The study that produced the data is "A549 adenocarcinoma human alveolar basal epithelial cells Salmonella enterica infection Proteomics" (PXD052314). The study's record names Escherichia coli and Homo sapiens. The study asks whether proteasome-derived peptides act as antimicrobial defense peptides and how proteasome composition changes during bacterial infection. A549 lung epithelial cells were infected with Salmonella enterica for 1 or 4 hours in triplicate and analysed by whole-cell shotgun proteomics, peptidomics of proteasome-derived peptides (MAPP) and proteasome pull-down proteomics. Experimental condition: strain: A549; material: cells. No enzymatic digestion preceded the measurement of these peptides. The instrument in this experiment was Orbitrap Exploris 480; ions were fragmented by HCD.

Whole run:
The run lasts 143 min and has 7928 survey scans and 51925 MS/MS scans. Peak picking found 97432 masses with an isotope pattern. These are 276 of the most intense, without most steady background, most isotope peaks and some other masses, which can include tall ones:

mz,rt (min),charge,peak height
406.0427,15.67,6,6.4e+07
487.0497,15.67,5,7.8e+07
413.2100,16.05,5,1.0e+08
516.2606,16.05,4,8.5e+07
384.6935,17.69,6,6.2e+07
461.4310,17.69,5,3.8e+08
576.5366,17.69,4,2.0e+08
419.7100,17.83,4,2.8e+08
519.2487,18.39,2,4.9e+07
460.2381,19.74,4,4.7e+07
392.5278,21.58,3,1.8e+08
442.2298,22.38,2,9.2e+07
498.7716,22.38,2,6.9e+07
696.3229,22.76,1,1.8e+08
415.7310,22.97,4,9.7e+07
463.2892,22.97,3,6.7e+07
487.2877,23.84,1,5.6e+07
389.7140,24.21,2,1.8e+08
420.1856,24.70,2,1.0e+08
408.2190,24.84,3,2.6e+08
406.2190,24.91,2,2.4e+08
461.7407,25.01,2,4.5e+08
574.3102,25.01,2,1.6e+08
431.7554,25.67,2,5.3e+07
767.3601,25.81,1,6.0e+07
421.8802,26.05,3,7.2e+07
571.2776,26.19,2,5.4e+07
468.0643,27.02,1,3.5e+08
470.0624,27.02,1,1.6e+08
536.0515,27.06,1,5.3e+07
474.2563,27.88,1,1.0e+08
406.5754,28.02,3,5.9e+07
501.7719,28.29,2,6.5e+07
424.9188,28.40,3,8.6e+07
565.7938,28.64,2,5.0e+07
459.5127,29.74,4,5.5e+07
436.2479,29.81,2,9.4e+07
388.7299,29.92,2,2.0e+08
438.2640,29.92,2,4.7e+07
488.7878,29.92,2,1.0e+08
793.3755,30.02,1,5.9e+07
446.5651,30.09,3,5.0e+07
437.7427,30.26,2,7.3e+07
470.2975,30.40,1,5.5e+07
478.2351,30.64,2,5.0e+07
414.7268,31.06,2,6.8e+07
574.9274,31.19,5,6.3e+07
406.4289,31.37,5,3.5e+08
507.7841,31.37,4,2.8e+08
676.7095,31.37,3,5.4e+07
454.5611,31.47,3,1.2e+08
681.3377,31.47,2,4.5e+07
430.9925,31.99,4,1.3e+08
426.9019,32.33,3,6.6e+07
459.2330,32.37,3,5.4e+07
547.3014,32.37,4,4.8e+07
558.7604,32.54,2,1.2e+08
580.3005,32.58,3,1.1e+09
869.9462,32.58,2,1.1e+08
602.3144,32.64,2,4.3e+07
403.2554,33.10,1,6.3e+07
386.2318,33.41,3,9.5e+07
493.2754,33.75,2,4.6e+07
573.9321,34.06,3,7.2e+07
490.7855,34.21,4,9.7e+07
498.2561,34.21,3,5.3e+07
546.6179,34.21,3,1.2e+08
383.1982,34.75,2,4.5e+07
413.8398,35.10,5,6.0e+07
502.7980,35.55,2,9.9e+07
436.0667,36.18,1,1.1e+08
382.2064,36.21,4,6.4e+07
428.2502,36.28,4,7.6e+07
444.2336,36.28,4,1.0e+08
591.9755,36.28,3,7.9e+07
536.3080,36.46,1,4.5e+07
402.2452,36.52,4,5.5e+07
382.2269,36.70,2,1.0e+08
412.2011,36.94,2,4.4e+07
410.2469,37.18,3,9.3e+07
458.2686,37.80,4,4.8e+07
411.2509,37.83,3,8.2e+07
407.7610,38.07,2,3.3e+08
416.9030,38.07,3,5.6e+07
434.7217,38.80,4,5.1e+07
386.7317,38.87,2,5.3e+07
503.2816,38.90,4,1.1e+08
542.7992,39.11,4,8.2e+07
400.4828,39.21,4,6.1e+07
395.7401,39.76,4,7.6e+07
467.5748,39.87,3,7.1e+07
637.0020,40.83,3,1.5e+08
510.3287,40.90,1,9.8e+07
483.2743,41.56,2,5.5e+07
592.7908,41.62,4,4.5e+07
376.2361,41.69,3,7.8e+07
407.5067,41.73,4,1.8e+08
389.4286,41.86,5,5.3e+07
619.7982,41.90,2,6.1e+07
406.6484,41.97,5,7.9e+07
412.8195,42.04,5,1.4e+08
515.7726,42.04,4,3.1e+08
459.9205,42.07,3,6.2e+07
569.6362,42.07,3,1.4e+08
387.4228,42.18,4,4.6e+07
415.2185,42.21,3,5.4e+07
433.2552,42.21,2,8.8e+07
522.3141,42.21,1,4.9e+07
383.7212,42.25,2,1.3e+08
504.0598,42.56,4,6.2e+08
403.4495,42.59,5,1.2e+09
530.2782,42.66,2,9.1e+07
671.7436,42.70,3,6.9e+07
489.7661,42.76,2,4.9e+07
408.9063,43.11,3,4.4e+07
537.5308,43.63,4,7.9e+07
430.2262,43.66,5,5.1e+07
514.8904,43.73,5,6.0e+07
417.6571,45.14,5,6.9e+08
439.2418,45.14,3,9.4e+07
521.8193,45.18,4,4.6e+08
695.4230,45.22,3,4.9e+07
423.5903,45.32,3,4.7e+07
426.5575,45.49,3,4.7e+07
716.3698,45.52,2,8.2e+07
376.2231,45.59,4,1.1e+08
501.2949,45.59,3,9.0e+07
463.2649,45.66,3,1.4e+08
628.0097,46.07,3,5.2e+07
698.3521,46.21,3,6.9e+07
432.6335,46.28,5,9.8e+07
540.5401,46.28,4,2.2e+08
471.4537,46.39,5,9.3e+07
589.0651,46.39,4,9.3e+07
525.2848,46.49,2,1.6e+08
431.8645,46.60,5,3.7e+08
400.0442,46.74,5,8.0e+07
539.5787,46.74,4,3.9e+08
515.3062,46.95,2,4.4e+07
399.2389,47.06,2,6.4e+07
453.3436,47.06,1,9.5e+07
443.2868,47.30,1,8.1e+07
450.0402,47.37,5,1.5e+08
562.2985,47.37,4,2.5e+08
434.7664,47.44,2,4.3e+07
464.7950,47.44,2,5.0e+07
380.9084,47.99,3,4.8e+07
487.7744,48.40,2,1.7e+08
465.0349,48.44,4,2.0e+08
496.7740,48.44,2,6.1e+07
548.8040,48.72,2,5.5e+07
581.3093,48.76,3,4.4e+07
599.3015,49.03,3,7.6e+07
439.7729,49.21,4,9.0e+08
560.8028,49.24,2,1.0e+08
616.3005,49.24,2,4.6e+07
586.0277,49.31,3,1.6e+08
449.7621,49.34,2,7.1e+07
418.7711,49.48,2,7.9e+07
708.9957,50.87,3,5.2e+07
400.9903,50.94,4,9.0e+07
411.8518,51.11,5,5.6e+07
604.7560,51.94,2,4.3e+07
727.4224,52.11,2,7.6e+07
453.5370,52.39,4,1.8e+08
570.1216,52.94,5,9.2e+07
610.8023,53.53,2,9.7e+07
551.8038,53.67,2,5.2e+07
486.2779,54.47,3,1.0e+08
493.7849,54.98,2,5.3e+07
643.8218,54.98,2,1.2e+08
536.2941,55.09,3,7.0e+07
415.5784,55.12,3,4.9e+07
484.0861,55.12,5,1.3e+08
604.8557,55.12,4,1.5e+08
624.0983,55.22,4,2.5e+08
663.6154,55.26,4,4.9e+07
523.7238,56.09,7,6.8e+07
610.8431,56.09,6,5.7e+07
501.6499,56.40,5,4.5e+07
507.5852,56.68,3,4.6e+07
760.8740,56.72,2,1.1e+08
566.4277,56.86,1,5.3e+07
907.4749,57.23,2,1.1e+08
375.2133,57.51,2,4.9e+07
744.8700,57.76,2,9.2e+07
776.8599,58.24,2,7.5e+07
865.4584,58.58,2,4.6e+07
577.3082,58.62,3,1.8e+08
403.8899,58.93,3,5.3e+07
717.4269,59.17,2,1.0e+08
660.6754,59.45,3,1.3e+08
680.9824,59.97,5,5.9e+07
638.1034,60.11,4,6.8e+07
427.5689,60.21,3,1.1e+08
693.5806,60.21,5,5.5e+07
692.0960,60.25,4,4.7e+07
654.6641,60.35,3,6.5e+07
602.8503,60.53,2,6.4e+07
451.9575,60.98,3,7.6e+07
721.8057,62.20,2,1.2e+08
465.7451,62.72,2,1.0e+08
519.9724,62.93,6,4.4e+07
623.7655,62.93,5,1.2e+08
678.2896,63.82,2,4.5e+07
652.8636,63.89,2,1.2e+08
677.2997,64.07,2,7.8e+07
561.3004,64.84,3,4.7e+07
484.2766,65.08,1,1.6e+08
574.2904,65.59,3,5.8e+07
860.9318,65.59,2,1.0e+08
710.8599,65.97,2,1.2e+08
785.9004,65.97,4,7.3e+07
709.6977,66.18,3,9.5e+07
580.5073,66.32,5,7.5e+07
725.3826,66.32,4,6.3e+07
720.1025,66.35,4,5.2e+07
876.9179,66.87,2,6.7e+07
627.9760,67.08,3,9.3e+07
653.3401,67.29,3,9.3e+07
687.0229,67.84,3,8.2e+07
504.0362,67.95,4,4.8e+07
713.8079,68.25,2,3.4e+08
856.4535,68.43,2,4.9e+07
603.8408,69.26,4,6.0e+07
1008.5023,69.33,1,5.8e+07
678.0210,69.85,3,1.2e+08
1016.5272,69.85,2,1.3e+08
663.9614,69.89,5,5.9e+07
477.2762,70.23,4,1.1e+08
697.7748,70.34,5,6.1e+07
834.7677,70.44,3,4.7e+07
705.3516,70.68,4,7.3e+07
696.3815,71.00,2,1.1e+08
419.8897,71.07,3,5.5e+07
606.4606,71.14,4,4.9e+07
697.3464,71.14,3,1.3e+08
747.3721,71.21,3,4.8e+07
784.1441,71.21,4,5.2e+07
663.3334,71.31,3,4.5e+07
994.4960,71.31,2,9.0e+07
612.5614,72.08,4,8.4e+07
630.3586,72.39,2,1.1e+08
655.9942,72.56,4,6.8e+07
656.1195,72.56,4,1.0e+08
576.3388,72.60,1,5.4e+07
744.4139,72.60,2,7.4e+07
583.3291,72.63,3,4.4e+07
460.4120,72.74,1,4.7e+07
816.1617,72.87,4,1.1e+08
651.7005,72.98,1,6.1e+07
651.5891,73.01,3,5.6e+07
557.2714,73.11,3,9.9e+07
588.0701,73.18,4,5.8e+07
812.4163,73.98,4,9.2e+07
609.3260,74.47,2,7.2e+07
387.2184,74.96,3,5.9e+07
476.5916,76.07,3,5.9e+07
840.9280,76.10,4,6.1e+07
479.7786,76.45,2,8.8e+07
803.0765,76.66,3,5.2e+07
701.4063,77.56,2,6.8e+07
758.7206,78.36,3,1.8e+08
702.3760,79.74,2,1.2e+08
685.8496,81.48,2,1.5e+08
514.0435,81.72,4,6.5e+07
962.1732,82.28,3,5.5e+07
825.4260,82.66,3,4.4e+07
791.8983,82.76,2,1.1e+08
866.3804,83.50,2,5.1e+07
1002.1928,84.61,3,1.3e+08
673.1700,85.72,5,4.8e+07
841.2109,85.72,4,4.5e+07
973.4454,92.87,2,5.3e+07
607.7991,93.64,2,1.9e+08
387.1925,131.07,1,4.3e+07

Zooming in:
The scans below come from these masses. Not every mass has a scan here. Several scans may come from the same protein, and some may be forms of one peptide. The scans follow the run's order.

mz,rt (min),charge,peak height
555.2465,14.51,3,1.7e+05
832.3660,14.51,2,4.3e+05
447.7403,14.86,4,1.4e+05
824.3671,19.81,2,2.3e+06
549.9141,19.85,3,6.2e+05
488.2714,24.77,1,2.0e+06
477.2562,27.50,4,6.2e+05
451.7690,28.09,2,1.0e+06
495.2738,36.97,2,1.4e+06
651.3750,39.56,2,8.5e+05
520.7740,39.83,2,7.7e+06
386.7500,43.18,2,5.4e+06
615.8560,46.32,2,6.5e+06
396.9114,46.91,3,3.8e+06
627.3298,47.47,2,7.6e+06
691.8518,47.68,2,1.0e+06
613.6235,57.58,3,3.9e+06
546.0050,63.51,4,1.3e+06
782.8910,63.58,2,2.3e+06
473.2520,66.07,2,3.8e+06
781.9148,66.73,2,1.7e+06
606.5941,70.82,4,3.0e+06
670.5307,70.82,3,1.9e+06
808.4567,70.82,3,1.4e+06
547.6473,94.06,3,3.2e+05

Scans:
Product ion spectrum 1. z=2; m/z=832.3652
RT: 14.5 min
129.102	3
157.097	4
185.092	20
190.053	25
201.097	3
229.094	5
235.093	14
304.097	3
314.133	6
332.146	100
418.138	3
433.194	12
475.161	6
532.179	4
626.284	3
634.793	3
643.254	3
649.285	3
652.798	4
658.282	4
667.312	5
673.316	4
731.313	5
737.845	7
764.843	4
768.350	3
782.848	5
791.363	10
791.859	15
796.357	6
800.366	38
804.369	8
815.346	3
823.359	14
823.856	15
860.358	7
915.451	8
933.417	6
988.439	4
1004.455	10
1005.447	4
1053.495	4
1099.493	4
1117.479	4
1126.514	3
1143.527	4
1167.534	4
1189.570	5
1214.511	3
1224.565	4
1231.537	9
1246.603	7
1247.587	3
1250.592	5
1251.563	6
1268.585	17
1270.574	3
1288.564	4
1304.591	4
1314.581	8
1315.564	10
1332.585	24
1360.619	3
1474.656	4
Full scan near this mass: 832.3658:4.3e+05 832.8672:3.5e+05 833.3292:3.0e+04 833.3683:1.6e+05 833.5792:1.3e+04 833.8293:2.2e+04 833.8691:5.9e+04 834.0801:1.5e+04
Sequence: [+42.0106]-M[+15.9949]NNGGKAEKENTPSE (0.99)
Protein: RNA-binding protein with multiple splicing (RBPMS, Q93062)
Marked peaks:
y2 235.093
y3 332.146
y4 433.194
y7 804.369
y8 933.417
y9 1004.455
y11 1189.570
y12 1246.603
y13 1360.619
y14++ 737.845
b1 190.053
b2 304.097
b3 418.138
b4 475.161
b5 532.179
b7 731.313
b8 860.358
b9 988.439
b11 1231.537
b12 1332.585
y3-H2O 314.133
b6-NH3 643.254
b7-CH4SO 667.312
b8-CH4SO 796.357
b10-CH4SO 1053.495
b10-H2O 1099.493
b11-CH4SO 1167.534
b11-NH3 1214.511
b12-CH4SO 1268.585
b12-H2O 1314.581
b12-NH3 1315.564
b12-NH3++ 658.282
a12 1304.591
p-CH4SO++ 800.366
p-H2O++ 823.359
p-NH3++ 823.856
internal-PS-CO 157.097
internal-PS 185.092
internal-NN-CO 201.097
internal-NN 229.094

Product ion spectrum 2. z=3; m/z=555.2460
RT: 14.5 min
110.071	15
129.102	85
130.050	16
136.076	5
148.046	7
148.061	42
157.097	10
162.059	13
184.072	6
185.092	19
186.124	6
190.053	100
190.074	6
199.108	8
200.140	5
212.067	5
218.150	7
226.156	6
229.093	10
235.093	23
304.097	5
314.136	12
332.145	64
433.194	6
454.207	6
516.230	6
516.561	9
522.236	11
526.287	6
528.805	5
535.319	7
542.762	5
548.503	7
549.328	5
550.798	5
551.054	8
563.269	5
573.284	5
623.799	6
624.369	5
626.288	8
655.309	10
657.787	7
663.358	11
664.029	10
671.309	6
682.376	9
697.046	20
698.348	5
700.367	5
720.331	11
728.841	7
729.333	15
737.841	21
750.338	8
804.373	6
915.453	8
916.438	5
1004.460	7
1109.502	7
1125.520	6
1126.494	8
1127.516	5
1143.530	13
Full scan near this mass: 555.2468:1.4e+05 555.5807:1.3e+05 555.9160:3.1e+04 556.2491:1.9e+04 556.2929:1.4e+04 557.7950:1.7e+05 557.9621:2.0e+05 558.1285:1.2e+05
The same neutral mass as scan 1, in a different charge state and at about the same time. Shared peaks include scan 1's b1, b2, y2, y3, y4, y7, y9 and y14++.
Sequence: [+42.0106]-M[+15.9949]NNGGKAEKENTPSE (0.99)
Protein: RNA-binding protein with multiple splicing (RBPMS, Q93062)
Marked peaks:
y1 148.061
y2 235.093
y3 332.145
y4 433.194
y7 804.373
y9 1004.460
y12++ 623.799
y14++ 737.841
b1 190.053
b2 304.097
y1-H2O 130.050
y3-H2O 314.136
y14-H2O++ 728.841
y14-NH3++ 729.333
b12-H2O++ 657.787
a1 162.059
internal-PS-CO 157.097
internal-PS 185.092
internal-GK 186.124
internal-TP 199.108
internal-KA 200.140
internal-NN 229.093

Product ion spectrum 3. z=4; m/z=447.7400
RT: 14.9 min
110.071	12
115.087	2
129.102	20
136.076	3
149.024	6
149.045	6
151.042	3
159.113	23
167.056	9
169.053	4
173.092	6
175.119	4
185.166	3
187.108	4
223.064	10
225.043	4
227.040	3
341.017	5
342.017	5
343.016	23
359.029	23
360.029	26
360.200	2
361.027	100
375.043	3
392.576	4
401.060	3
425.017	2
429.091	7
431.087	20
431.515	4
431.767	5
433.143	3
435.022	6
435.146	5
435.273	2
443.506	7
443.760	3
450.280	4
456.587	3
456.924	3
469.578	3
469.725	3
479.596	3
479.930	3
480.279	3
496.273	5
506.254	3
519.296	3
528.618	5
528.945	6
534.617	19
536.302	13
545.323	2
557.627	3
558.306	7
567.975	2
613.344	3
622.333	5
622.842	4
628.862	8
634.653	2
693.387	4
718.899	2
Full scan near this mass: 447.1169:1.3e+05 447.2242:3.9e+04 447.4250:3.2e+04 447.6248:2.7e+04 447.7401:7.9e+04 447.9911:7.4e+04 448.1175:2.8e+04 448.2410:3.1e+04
Sequence: SVDTEGKGDIQQARKR (0.90)
Protein: BAG family molecular chaperone regulator 5 (BAG5, Q9UL15)
Marked peaks:
y1 175.119
y7++ 450.280
y9++ 536.302
y11++ 628.862
y12++ 693.387
y13+++ 496.273
y14+++ 534.617
b2 187.108
a2 159.113

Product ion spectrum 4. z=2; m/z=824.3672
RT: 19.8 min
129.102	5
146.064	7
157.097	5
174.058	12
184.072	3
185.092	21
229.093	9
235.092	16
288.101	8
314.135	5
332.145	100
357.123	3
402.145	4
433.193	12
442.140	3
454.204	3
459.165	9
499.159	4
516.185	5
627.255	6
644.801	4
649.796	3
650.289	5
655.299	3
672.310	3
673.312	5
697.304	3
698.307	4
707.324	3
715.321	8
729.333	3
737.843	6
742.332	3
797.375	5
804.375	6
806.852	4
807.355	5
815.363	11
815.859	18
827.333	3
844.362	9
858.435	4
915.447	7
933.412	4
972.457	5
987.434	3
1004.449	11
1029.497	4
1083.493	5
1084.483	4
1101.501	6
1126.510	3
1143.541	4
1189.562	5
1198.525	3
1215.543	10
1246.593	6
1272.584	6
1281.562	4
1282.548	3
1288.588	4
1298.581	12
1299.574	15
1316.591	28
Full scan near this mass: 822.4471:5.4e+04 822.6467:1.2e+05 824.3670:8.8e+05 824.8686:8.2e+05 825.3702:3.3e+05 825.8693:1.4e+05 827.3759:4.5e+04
Compared with scan 1, this peptide measures about 16.00 Da lighter. Shared peaks include that scan's y3, y4, y7, y8, y9, y11, y12 and y14++. Shifted by that mass: scan 1's b1 to 174.058, b2 to 288.101, b3 to 402.145, b4 to 459.165, b5 to 516.185.
Sequence: [+42.0106]-MNNGGKAEKENTPSE (0.99)
Protein: RNA-binding protein with multiple splicing (RBPMS, Q93062)
Marked peaks:
y2 235.092
y3 332.145
y4 433.193
y7 804.375
y8 933.412
y9 1004.449
y11 1189.562
y12 1246.593
y14++ 737.843
b1 174.058
b2 288.101
b3 402.145
b4 459.165
b5 516.185
b7 715.321
b8 844.362
b9 972.457
b10 1101.501
b11 1215.543
b12 1316.591
b13++ 707.324
y3-H2O 314.135
y9-NH3 987.434
y13-NH3++ 672.310
y14-NH3++ 729.333
b4-NH3 442.140
b5-NH3 499.159
b6-NH3 627.255
b7-H2O 697.304
b8-NH3 827.333
b10-H2O 1083.493
b10-NH3 1084.483
b11-NH3 1198.525
b12-H2O 1298.581
b12-NH3 1299.574
b12-H2O++ 649.796
b12-NH3++ 650.289
b14-NH3++ 742.332
a1 146.064
a12 1288.588
p-H2O++ 815.363
p-NH3++ 815.859
internal-PS-CO 157.097
internal-PS 185.092
internal-NN 229.093

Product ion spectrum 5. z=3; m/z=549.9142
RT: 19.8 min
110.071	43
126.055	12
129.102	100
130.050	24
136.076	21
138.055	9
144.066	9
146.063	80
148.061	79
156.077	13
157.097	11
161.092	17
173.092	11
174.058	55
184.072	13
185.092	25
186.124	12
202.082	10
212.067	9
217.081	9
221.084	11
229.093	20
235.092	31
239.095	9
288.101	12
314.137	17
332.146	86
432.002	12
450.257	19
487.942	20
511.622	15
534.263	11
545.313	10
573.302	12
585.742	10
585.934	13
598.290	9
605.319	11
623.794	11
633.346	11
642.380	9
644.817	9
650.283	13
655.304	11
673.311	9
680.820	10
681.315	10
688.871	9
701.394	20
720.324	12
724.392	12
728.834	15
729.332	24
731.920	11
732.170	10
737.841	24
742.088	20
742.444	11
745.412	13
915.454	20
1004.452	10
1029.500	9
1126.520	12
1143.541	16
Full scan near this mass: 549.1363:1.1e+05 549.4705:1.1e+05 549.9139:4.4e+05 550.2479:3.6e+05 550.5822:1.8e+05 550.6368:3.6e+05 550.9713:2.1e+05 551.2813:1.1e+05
The same neutral mass as scan 4, in a different charge state and at about the same time. The peaks in common include scan 4's b1, b2, y2, y3, y9 and y14++.
Sequence: [+42.0106]-MNNGGKAEKENTPSE (0.99)
Protein: RNA-binding protein with multiple splicing (RBPMS, Q93062)
Marked peaks:
y1 148.061
y2 235.092
y3 332.146
y9 1004.452
y12++ 623.794
y13++ 680.820
y14++ 737.841
b1 174.058
b2 288.101
y1-H2O 130.050
y2-H2O 217.081
y3-H2O 314.137
y14-H2O++ 728.834
y14-NH3++ 729.332
b12-NH3++ 650.283
a1 146.063
internal-PS-CO 157.097
internal-PS 185.092
internal-GK 186.124
internal-NN 229.093

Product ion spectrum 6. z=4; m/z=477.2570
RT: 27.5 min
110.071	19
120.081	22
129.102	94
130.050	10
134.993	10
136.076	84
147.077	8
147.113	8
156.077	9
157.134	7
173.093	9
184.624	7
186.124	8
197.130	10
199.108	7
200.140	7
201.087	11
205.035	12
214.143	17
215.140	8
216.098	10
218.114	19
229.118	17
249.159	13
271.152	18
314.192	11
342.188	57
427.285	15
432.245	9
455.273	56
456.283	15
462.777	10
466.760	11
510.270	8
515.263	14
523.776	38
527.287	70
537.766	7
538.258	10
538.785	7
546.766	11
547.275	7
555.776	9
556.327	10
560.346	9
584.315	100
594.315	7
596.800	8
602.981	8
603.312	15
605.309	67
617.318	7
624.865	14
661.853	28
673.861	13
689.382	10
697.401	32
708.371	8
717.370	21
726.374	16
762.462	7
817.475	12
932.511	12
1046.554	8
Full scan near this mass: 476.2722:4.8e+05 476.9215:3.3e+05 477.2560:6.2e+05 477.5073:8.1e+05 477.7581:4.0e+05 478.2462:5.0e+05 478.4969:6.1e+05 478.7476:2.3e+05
Sequence: NRAIELYNDKEKGKEV (0.99)
Protein: Ubiquitin thioesterase otulin (OTULIN, Q96BN8)
Marked peaks:
y4 432.245
y5 560.346
y6 689.382
y7 817.475
y8 932.511
y8++ 466.760
y9 1046.554
y9++ 523.776
y10++ 605.309
y11++ 661.853
y12++ 726.374
b2 271.152
b3 342.188
b4 455.273
b5 584.315
b6 697.401
y2-H2O 229.118
y9-NH3++ 515.263
y10-NH3++ 596.800
y12-H2O++ 717.370
a3 314.192
internal-KG 186.124
immonium Y 136.076

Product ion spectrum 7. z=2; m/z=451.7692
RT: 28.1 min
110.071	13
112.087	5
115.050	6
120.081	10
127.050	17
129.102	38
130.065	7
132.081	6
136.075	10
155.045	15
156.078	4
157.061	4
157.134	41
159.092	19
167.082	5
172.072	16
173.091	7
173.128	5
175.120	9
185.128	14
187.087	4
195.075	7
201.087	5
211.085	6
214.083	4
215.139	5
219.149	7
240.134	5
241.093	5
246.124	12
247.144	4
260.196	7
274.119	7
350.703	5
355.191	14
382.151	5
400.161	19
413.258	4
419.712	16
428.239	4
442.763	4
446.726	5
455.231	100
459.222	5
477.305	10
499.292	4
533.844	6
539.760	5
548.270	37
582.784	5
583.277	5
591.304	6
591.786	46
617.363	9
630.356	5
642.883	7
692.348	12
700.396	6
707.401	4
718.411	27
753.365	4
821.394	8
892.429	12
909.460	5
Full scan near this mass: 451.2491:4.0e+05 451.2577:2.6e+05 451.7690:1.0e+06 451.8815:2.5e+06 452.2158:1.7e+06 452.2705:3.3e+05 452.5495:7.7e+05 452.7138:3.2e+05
Sequence: ALTTQQKL (0.90)
Protein: Acyl-protein thioesterase 1 (LYPLA1, O75608)
Marked peaks:
y2 260.196
y5 617.363
y6 718.411
b2 185.128
y4-NH3 499.292
y6-H2O 700.396
y6-H2O++ 350.703
a2 157.134
p-H2O++ 442.763

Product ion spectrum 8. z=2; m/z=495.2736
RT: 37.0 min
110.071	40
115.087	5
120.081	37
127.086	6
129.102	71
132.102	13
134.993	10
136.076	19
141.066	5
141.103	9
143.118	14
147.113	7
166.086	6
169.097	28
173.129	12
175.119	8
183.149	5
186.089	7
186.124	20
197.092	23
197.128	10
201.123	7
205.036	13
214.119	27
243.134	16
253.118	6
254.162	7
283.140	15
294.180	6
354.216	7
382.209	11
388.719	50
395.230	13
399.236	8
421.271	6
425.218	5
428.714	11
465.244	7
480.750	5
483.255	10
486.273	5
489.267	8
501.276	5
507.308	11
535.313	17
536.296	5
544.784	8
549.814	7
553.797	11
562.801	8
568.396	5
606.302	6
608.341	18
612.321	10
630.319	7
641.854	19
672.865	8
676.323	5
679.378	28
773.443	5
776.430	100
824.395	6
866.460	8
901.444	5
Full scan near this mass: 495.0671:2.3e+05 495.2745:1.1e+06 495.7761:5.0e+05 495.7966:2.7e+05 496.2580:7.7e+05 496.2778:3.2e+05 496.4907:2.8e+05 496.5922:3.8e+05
Sequence: VNPANVTFK (0.99)
Protein: Acyl-protein thioesterase 1 (LYPLA1, O75608)
Marked peaks:
y1 147.113
y2 294.180
y3 395.230
y5 608.341
y6 679.378
y7 776.430
y7++ 388.719
b2 214.119
b4 382.209
y1-H2O 129.102
b2-NH3 197.092
a2 186.124
a4 354.216
p-H2O++ 486.273
internal-NPA 283.140
internal-PANVT 483.255
immonium F 120.081

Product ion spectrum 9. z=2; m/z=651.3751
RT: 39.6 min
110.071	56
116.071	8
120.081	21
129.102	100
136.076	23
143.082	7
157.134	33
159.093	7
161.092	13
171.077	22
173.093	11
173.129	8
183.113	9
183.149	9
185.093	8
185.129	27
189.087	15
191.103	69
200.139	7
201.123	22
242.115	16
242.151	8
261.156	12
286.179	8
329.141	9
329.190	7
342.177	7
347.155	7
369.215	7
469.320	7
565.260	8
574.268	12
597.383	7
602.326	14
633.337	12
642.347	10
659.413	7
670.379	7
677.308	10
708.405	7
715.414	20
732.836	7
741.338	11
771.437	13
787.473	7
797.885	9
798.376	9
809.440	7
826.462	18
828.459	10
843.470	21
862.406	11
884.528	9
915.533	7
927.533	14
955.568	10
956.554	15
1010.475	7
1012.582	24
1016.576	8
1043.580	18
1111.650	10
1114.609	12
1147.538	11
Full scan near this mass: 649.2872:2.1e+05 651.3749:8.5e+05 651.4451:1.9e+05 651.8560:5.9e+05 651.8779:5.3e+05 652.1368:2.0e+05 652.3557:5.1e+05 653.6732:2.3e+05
Relative to scan 7, this peptide measures about 399.21 Da heavier. Recurring here: scan 7's b2. Moved by the same mass: that scan's y2 to 659.413 (y7 here), y5 to 1016.576 (y10 here).
Sequence: ALTTQQKLAGVTA (0.99)
Protein: Acyl-protein thioesterase 1 (LYPLA1, O75608)
Marked peaks:
y2 191.103
y7 659.413
y8 787.473
y9 915.533
y10 1016.576
b2 185.129
b3 286.179
b7 771.437
b8 884.528
b9 955.568
b10 1012.582
b11 1111.650
y2-H2O 173.093
b4-H2O 369.215
a2 157.134
internal-LAG 242.151

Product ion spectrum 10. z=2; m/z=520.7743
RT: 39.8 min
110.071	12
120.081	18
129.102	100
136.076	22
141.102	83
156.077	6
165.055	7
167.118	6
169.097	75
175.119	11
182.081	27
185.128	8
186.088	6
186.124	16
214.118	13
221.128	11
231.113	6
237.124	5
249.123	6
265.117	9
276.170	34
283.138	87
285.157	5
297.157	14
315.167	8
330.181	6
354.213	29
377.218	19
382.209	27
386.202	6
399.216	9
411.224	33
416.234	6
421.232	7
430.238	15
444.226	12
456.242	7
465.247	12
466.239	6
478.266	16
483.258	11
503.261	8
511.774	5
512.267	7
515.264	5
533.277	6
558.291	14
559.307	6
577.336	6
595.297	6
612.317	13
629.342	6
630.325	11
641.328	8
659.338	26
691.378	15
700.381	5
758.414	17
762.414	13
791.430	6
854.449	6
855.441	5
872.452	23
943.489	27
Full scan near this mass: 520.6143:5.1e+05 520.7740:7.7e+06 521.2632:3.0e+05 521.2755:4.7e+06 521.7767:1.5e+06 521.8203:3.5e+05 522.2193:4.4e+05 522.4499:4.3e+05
Sequence: PANVTFKTY (0.99)
Protein: Acyl-protein thioesterase 1 (LYPLA1, O75608)
Marked peaks:
y1 182.081
y3 411.224
y4 558.291
y5 659.338
y7 872.452
y8 943.489
b2 169.097
b3 283.138
b4 382.209
b5 483.258
b6 630.325
b7 758.414
b8++ 430.238
y2-H2O 265.117
y5-H2O 641.328
y7-H2O 854.449
b5-H2O 465.247
b6-H2O 612.317
b8-H2O++ 421.232
a2 141.102
a4 354.213
p-H2O++ 511.774
internal-AN 186.088
internal-NV-CO 186.124
internal-NV 214.118
internal-TF-CO 221.128
internal-TF-H2O 231.113
internal-TF 249.123
internal-FK 276.170
internal-ANV 285.157
internal-NVT-H2O 297.157
internal-NVT 315.167
internal-TFK 377.218
internal-ANVT 386.202
internal-TFKT 478.266
immonium F 120.081
immonium Y 136.076

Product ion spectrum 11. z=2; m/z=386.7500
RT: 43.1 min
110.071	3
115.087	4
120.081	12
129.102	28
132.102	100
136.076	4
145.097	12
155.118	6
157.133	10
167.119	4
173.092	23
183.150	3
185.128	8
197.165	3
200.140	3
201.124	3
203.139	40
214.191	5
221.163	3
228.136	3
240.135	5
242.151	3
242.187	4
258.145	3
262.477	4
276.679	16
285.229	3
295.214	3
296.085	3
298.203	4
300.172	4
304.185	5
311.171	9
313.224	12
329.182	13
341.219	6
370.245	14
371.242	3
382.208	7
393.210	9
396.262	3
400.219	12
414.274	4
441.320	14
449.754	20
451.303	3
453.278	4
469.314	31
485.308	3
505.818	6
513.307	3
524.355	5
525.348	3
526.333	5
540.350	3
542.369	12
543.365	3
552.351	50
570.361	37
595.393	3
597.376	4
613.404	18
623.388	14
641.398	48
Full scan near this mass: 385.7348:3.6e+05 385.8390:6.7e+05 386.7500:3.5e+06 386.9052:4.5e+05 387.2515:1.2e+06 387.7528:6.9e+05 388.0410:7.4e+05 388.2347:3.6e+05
Sequence: KLAGVTAL (0.90)
Protein: Acyl-protein thioesterase 1 (LYPLA1, O75608)
Marked peaks:
y1 132.102
y2 203.139
y3 304.185
b2 242.187
b3 313.224
b4 370.245
b5 469.314
b6 570.361
b7 641.398
y2-H2O 185.128
y6-H2O 513.307
b3-H2O 295.214
b5-H2O 451.303
b6-H2O 552.351
b6-H2O++ 276.679
b7-H2O 623.388
a2 214.191
a3 285.229
a5 441.320
a6 542.369
a7 613.404
internal-TA-CO 145.097
internal-TA 173.092
internal-VT 201.124
internal-AGV 228.136
internal-GVT-H2O 240.135
internal-LAG 242.151
internal-GVT 258.145
internal-AGVT 329.182
internal-LAGV 341.219

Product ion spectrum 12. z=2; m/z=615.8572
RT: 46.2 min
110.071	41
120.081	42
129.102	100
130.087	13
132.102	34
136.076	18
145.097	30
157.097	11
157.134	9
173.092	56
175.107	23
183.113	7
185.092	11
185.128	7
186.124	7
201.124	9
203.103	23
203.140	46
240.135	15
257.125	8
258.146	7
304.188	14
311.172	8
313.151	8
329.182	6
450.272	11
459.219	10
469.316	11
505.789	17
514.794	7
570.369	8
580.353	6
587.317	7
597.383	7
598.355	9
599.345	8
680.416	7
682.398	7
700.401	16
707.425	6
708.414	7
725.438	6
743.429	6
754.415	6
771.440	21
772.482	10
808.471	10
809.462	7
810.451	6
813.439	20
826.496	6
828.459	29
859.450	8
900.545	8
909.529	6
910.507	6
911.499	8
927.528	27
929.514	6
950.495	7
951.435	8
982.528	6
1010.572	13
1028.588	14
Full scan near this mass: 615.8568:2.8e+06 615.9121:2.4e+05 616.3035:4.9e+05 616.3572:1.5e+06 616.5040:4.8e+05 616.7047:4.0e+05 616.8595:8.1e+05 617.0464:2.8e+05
Relative to scan 11, this peptide measures about 458.21 Da heavier. Shared peaks include that scan's y1, y2 and y3. Moved by the same mass: scan 11's b2 to 700.401 (b6 here), b3 to 771.440 (b7 here), b4 to 828.459 (b8 here), b5 to 927.528 (b9 here).
Sequence: TTQQKLAGVTAL (0.99)
Protein: Acyl-protein thioesterase 1 (LYPLA1, O75608)
Marked peaks:
y1 132.102
y2 203.140
y3 304.188
b2 203.103
b4 459.219
b5 587.317
b6 700.401
b7 771.440
b8 828.459
b9 927.528
b10++ 514.794
y2-H2O 185.128
b2-H2O 185.092
b3-H2O 313.151
b7-NH3 754.415
b8-H2O 810.451
b9-NH3 910.507
b10-H2O 1010.572
b10-H2O++ 505.789
a2 175.107
internal-GVT-H2O 240.135
internal-GVT 258.146
internal-AGVT 329.182

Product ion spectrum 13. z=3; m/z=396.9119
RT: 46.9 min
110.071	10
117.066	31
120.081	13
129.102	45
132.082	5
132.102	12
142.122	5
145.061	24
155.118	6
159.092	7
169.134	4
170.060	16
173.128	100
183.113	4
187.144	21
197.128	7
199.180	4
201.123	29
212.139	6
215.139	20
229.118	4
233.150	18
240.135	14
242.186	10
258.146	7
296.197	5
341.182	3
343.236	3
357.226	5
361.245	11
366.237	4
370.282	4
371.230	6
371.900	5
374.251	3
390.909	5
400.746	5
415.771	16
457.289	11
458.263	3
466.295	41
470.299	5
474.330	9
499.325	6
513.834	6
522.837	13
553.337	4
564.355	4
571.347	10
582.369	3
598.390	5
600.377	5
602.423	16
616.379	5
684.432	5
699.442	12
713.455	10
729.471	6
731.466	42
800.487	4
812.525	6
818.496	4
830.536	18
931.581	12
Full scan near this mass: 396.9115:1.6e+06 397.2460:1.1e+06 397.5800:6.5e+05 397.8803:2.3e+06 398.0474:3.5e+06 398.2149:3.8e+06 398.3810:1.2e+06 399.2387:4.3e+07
Sequence: GSLTVEKLKTL (0.99)
Protein: Acyl-protein thioesterase 1 (LYPLA1, O75608)
Marked peaks:
y1 132.102
y2 233.150
y3 361.245
y4 474.330
y5 602.423
y6 731.466
y6++ 366.237
y7 830.536
y7++ 415.771
y8 931.581
y8++ 466.295
y9++ 522.837
b2 145.061
b3 258.146
b5 458.263
y2-H2O 215.139
y3-H2O 343.236
y6-H2O 713.455
y7-H2O 812.525
y8-H2O++ 457.289
y9-H2O++ 513.834
b3-H2O 240.135
b4-H2O 341.182
a2 117.066
p-H2O+++ 390.909
internal-SL-CO 173.128
internal-SL-H2O 183.113
internal-SL 201.123
internal-VE 229.118
internal-KL 242.186
internal-KLK 370.282
internal-EKL 371.230
internal-VEKL 470.299
internal-EKLK 499.325

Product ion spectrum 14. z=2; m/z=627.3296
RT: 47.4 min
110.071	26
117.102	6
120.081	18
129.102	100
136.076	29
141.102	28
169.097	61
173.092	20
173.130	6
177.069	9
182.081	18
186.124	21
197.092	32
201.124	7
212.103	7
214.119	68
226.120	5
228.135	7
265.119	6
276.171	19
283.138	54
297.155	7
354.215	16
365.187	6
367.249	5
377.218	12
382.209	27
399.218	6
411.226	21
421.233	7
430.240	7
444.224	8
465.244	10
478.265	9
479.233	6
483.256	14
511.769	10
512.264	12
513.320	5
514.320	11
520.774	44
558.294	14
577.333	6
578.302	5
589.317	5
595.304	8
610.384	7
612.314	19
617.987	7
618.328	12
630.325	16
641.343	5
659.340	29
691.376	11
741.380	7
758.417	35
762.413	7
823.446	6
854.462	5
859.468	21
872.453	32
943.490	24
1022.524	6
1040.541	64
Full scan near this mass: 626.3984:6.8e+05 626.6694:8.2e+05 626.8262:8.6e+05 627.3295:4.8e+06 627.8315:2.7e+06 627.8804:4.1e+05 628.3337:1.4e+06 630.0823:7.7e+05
Against scan 10, the neutral mass is about 213.11 Da heavier. Recurring here: that scan's y1, y3, y4, y5, y7 and y8. Shifted by that mass: scan 10's b2 to 382.209 (b4 here).
Sequence: VNPANVTFKTY (0.99)
Protein: Acyl-protein thioesterase 1 (LYPLA1, O75608)
Marked peaks:
y1 182.081
y3 411.226
y4 558.294
y5 659.340
y7 872.453
y8 943.490
y9 1040.541
y9++ 520.774
b2 214.119
b4 382.209
y2-H2O 265.119
y6-NH3 741.380
y9-H2O 1022.524
y9-H2O++ 511.769
y9-NH3++ 512.264
b2-NH3 197.092
a2 186.124
a4 354.215
p-H2O++ 618.328
internal-PA-CO 141.102
internal-PA 169.097
internal-VT-CO 173.130
internal-VT 201.124
internal-NP 212.103
internal-FK 276.171
internal-TFK 377.218
internal-TFKT 478.265
internal-PANVT 483.256
internal-PANVTF 630.325
immonium F 120.081
immonium Y 136.076

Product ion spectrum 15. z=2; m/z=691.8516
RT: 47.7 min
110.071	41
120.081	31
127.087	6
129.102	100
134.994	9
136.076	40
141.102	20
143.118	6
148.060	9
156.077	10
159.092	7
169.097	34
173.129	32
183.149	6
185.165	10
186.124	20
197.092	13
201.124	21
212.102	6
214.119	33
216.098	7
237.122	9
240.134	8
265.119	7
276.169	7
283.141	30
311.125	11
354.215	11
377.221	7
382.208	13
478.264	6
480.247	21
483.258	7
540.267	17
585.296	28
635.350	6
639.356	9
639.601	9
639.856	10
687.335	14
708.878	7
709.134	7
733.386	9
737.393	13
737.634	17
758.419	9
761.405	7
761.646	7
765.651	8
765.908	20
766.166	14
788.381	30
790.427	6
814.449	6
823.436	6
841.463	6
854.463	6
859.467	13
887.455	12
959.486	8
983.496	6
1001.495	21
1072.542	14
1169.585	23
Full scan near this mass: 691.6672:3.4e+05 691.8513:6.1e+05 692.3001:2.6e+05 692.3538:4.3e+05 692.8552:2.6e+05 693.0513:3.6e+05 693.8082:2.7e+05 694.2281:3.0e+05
Compared with scan 14, this peptide measures about 129.04 Da heavier. The peaks in common include that scan's b2 and b4. Moved by the same mass: that scan's y1 to 311.125 (y2 here), y3 to 540.267 (y4 here), y4 to 687.335 (y5 here), y5 to 788.381 (y6 here), y7 to 1001.495 (y8 here).
Sequence: VNPANVTFKTYE (0.99)
Protein: Acyl-protein thioesterase 1 (LYPLA1, O75608)
Marked peaks:
y1 148.060
y2 311.125
y4 540.267
y5 687.335
y6 788.381
y7 887.455
y8 1001.495
y9 1072.542
y10 1169.585
y10++ 585.296
b2 214.119
b4 382.208
b2-NH3 197.092
a2 186.124
a4 354.215
internal-NPA 283.141
internal-TFK 377.221
internal-TFKT 478.264
internal-PANVT 483.258
immonium F 120.081
immonium Y 136.076

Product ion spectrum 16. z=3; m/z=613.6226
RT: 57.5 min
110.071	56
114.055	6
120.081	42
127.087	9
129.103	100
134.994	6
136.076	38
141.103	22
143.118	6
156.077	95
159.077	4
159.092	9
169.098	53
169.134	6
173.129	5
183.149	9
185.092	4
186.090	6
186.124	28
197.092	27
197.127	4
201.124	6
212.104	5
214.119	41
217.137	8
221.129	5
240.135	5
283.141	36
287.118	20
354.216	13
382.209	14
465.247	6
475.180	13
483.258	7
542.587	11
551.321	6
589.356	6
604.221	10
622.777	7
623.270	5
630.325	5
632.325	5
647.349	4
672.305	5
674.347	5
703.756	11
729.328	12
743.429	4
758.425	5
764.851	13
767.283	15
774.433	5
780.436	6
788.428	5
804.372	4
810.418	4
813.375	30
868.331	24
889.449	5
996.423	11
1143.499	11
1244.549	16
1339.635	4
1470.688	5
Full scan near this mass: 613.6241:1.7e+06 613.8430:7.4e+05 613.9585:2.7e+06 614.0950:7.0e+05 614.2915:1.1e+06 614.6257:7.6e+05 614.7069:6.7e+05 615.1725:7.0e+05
Relative to scan 15, this peptide measures about 456.16 Da heavier. Recurring here: that scan's b2 and b4. Moved by the same mass: scan 15's y1 to 604.221 (y5 here), y2 to 767.283 (y6 here), y4 to 996.423 (y8 here), y5 to 1143.499 (y9 here), y6 to 1244.549 (y10 here).
Sequence: VNPANVTFKTYEGMMH (0.99)
Protein: Acyl-protein thioesterase 1 (LYPLA1, O75608)
Marked peaks:
y1 156.077
y2 287.118
y4 475.180
y5 604.221
y6 767.283
y7 868.331
y8 996.423
y9 1143.499
y10 1244.549
y10++ 622.777
y11++ 672.305
y12++ 729.328
y13++ 764.851
y14++ 813.375
y14+++ 542.587
b2 214.119
b4 382.209
y14-H2O++ 804.372
b2-NH3 197.092
a2 186.124
a4 354.216
internal-PA-CO 141.103
internal-PA 169.098
internal-VT-CO 173.129
internal-VT 201.124
internal-NP 212.104
internal-NPA 283.141
internal-PANVT 483.258
internal-PANVTF 630.325
immonium H 110.071
immonium F 120.081
immonium Y 136.076

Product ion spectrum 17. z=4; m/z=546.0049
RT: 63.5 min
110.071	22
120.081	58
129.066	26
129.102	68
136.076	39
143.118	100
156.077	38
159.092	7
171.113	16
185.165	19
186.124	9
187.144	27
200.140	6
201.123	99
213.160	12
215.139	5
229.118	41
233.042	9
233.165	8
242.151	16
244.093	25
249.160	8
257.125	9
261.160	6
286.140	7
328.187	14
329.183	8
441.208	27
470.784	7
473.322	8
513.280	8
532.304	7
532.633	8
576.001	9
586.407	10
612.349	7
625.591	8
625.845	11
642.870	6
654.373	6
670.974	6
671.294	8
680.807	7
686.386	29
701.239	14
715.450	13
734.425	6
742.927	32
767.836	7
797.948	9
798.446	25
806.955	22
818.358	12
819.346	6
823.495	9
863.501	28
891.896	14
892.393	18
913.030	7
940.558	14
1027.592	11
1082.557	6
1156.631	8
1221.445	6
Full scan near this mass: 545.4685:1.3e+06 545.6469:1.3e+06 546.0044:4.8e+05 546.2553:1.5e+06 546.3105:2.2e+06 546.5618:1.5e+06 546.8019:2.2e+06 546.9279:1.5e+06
Sequence: KAEQAGDNLSCIM[+15.9949]VTYPSTH (0.75)
Protein: Glycine dehydrogenase (decarboxylating) (gcvP, Q8XD33, Escherichia coli), if the peptide is right
Marked peaks:
y1 156.077
y2 257.125
y2++ 129.066
y4 441.208
b2 200.140
b3 329.183
y15-H2O++ 818.358
immonium H 110.071
immonium Y 136.076
Another precursor seems to contribute: GADLVLQISKESPQEIARKV (4+), giving b3 244.093, y4 473.322, y5 586.407, y6 715.450, y8 940.558, y9 1027.592, y10 1156.631

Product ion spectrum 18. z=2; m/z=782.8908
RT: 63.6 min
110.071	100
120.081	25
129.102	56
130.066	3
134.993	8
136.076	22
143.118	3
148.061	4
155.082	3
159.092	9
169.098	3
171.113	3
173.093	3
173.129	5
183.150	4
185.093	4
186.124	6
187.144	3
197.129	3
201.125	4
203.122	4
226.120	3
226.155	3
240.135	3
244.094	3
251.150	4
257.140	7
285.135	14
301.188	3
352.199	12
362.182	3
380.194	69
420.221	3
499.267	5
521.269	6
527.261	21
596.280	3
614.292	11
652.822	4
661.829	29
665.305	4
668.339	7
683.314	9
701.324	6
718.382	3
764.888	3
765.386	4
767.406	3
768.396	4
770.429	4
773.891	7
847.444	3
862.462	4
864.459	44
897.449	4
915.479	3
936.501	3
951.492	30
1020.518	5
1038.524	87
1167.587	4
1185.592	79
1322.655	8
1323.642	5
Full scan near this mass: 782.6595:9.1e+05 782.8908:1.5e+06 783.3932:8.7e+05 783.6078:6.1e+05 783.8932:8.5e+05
Sequence: [+42.0106]-SIHFSSPVFTSRSA (0.99)
Protein: Keratin, type II cytoskeletal 7 (KRT7, P08729) (or a close relative)
Marked peaks:
y4 420.221
y5 521.269
y6 668.339
y7 767.406
y8 864.459
y9 951.492
y10 1038.524
y11 1185.592
y12 1322.655
y12++ 661.829
b3 380.194
b4 527.261
b5 614.292
b6 701.324
b8 897.449
y10-H2O 1020.518
y11-H2O 1167.587
y12-H2O++ 652.822
b3-H2O 362.182
b5-H2O 596.280
b6-H2O 683.314
a3 352.199
a4 499.267
p-H2O++ 773.891
internal-SP 185.093
internal-PV 197.129
internal-IH 251.150
internal-HF-CO 257.140
internal-HF 285.135
immonium H 110.071
immonium F 120.081

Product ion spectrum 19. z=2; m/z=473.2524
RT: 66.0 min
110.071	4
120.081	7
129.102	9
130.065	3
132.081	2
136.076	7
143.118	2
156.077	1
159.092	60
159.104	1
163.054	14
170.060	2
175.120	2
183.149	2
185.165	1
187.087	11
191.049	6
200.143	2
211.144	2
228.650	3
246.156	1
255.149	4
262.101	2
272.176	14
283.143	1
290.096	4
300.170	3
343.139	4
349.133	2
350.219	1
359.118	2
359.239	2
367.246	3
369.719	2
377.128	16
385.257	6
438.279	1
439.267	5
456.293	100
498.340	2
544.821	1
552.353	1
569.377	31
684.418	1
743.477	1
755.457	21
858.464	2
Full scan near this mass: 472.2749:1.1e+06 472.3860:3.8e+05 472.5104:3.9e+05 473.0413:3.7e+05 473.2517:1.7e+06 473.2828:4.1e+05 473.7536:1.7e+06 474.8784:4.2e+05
Sequence: SCWLPLRA (0.95)
Protein: Acyl-protein thioesterase 1 (LYPLA1, O75608)
Marked peaks:
y2 246.156
y3 359.239
y4 456.293
y4++ 228.650
y5 569.377
y6 755.457
y7 858.464
b2 191.049
b3 377.128
y4-H2O 438.279
y4-NH3 439.267
y5-NH3 552.353
y6-NH3++ 369.719
b3-H2O 359.118
a2 163.054
a3 349.133
internal-LP-CO 183.149
internal-LP 211.144
internal-CW-CO 262.101
internal-WL-CO 272.176
internal-CW 290.096
internal-WL 300.170
internal-PLR 367.246
immonium W 159.092

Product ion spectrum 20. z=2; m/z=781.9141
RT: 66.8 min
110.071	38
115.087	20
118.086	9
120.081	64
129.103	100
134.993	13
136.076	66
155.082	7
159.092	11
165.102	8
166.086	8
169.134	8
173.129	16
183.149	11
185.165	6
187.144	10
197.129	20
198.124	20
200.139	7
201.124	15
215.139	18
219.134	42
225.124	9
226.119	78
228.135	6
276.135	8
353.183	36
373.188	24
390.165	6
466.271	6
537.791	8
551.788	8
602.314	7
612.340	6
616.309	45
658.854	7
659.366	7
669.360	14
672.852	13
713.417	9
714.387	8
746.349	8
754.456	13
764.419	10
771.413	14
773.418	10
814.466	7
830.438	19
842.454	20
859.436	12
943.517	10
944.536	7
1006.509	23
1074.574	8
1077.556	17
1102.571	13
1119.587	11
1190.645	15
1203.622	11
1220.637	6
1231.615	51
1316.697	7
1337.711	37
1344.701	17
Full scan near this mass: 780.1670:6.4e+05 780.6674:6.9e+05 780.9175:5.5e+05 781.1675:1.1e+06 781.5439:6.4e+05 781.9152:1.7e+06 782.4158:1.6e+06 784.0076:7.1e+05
Sequence: PQFIAREPYELTV (0.99)
Protein: RNA-binding protein with multiple splicing (RBPMS, Q93062)
Marked peaks:
y1 118.086
y2 219.134
y9 1077.556
y10 1190.645
y11 1337.711
y11++ 669.360
b2 226.119
b3 373.188
b6 713.417
b7 842.454
b9 1102.571
b9++ 551.788
b10 1231.615
b10++ 616.309
b11 1344.701
b11++ 672.852
y2-H2O 201.124
a2 198.124
a9 1074.574
a10 1203.622
a11 1316.697
internal-LT-CO 187.144
internal-LT-H2O 197.129
internal-LT 215.139
internal-QF 276.135
internal-EPY 390.165
immonium F 120.081
immonium Y 136.076

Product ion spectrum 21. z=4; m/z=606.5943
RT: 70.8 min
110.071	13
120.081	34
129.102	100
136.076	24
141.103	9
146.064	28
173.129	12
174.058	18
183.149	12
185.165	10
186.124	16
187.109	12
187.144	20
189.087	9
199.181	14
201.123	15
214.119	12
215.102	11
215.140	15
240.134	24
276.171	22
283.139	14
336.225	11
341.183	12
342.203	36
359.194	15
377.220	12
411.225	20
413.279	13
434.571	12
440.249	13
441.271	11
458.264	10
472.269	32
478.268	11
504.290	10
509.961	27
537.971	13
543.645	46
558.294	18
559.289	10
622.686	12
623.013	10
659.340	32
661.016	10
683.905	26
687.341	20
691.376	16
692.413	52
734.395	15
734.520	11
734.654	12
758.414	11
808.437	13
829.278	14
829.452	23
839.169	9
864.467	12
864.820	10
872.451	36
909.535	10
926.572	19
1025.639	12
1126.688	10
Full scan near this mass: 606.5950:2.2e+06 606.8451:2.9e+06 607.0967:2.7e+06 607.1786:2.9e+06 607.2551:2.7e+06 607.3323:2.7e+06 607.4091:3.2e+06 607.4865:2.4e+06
Compared with scan 14, this peptide measures about 1169.70 Da heavier. Shared peaks include that scan's y3, y4, y5 and y7.
Sequence: GSLTVEKLKTLVNPANVTFKTY (0.90)
Protein: Acyl-protein thioesterase 1 (LYPLA1, O75608)
Marked peaks:
y3 411.225
y4 558.294
y5 659.340
y6 758.414
y7 872.451
y13++ 734.395
b4 359.194
b5 458.264
b13++ 692.413
b18+++ 622.686
b3-H2O 240.134
b4-H2O 341.183
b5-H2O 440.249
b13-NH3++ 683.905
internal-NPA 283.139
internal-TFK 377.220
internal-TFKT 478.268
immonium F 120.081
immonium Y 136.076

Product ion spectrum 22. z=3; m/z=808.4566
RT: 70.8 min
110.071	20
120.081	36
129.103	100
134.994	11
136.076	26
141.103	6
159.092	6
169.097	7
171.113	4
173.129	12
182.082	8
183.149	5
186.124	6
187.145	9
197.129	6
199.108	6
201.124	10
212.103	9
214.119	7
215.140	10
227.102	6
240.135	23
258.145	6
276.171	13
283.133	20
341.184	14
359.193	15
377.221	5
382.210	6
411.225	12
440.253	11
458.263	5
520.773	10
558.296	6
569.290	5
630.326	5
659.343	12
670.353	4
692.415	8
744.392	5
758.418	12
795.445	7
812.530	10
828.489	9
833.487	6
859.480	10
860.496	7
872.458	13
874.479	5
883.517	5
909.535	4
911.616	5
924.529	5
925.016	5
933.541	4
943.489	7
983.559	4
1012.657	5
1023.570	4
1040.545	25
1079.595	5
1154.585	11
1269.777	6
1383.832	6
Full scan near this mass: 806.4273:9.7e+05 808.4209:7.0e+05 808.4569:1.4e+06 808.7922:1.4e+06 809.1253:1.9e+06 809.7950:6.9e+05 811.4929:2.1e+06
Same neutral mass as scan 21, in a different charge state and at about the same time. Shared peaks include that scan's b4, b5, b13++, y3, y4, y5, y6 and y7.
Sequence: GSLTVEKLKTLVNPANVTFKTY (0.99)
Protein: Acyl-protein thioesterase 1 (LYPLA1, O75608)
Marked peaks:
y1 182.082
y2 283.133
y3 411.225
y4 558.296
y5 659.343
y6 758.418
y7 872.458
y8 943.489
y9 1040.545
y9++ 520.773
y10 1154.585
y17++ 983.559
b3 258.145
b4 359.193
b5 458.263
b8 828.489
b12 1269.777
b13 1383.832
b13++ 692.415
b16++ 833.487
b18++ 933.541
b3-H2O 240.135
b4-H2O 341.184
b5-H2O 440.253
b6-H2O 569.290
b18-H2O++ 924.529
b18-NH3++ 925.016
internal-PA-CO 141.103
internal-PA 169.097
internal-SL-CO 173.129
internal-VN-CO 186.124
internal-LT-CO 187.145
internal-LT-H2O 197.129
internal-SL 201.124
internal-NP 212.103
internal-VN 214.119
internal-LT 215.140
internal-FK 276.171
internal-TFK 377.221
internal-VNPA 382.210
internal-PANVTF 630.326
immonium F 120.081
immonium Y 136.076

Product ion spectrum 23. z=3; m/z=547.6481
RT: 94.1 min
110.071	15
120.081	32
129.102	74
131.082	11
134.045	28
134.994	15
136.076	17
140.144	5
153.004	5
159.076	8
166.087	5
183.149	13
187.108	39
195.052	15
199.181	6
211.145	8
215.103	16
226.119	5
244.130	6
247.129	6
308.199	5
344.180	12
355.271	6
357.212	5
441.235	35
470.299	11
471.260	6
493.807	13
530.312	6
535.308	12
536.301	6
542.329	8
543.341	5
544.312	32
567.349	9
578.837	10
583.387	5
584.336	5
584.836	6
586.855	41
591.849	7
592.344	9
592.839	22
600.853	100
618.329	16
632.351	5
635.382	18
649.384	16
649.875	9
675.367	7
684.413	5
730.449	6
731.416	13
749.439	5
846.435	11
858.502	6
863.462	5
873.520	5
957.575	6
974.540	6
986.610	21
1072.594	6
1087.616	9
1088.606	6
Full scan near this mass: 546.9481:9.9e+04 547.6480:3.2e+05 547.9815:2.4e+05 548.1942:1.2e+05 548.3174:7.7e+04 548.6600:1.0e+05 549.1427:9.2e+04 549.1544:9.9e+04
Sequence: DVKQFIDKLLPPID (0.99)
Protein: Acyl-protein thioesterase 1 (LYPLA1, O75608)
Marked peaks:
y1 134.045
y2 247.129
y3 344.180
y4 441.235
y11++ 649.875
b2 215.103
b4 471.260
b5 618.329
b6 731.416
b7 846.435
b8 974.540
b9 1087.616
b9++ 544.312
b10++ 600.853
b11++ 649.384
b9-H2O++ 535.308
b10-H2O++ 591.849
b10-NH3++ 592.344
a2 187.108
internal-LP-CO 183.149
internal-LP 211.145
internal-DK 244.130
internal-LPP 308.199
internal-KLL 355.271
internal-IDK 357.212
internal-IDKL 470.299
immonium F 120.081

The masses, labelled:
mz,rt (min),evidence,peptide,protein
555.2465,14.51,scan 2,[+42.0106]-M[+15.9949]NNGGKAEKENTPSE,RBPMS
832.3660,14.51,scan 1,[+42.0106]-M[+15.9949]NNGGKAEKENTPSE,RBPMS
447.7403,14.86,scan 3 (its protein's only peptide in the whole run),SVDTEGKGDIQQARKR,BAG5 (rests on one peptide)
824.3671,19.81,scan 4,[+42.0106]-MNNGGKAEKENTPSE,RBPMS
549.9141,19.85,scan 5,[+42.0106]-MNNGGKAEKENTPSE,RBPMS
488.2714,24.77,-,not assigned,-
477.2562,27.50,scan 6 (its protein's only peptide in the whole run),NRAIELYNDKEKGKEV,OTULIN (rests on one peptide)
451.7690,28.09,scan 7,ALTTQQKL,LYPLA1
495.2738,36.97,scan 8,VNPANVTFK,LYPLA1
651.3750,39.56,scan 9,ALTTQQKLAGVTA,LYPLA1
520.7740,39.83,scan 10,PANVTFKTY,LYPLA1
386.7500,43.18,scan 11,KLAGVTAL,LYPLA1
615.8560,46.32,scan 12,TTQQKLAGVTAL,LYPLA1
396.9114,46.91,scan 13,GSLTVEKLKTL,LYPLA1
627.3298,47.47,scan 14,VNPANVTFKTY,LYPLA1
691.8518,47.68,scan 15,VNPANVTFKTYE,LYPLA1
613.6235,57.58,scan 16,VNPANVTFKTYEGMMH,LYPLA1
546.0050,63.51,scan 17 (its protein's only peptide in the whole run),KAEQAGDNLSCIM[+15.9949]VTYPSTH (uncertain),"gcvP, if the peptide is right (rests on one peptide)"
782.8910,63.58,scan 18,[+42.0106]-SIHFSSPVFTSRSA,KRT7 (or a close relative)
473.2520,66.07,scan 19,SCWLPLRA,LYPLA1
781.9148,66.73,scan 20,PQFIAREPYELTV,RBPMS
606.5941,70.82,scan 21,GSLTVEKLKTLVNPANVTFKTY,LYPLA1
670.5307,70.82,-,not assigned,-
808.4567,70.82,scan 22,GSLTVEKLKTLVNPANVTFKTY,LYPLA1
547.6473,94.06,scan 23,DVKQFIDKLLPPID,LYPLA1

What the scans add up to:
- Scans 1, 2, 4, 5 and 20: 2 peptides of RNA-binding protein with multiple splicing (RBPMS, Q93062). These scans cover residues 1-15 and 125-137 of its 196 residues.
- Scans 7, 8, 9, 10, 11, 12, 13, 14, 15, 16, 19, 21, 22 and 23: 13 peptides of Acyl-protein thioesterase 1 (LYPLA1, O75608). These scans cover residues 129-150, 182-208 and 217-230 of its 230 residues.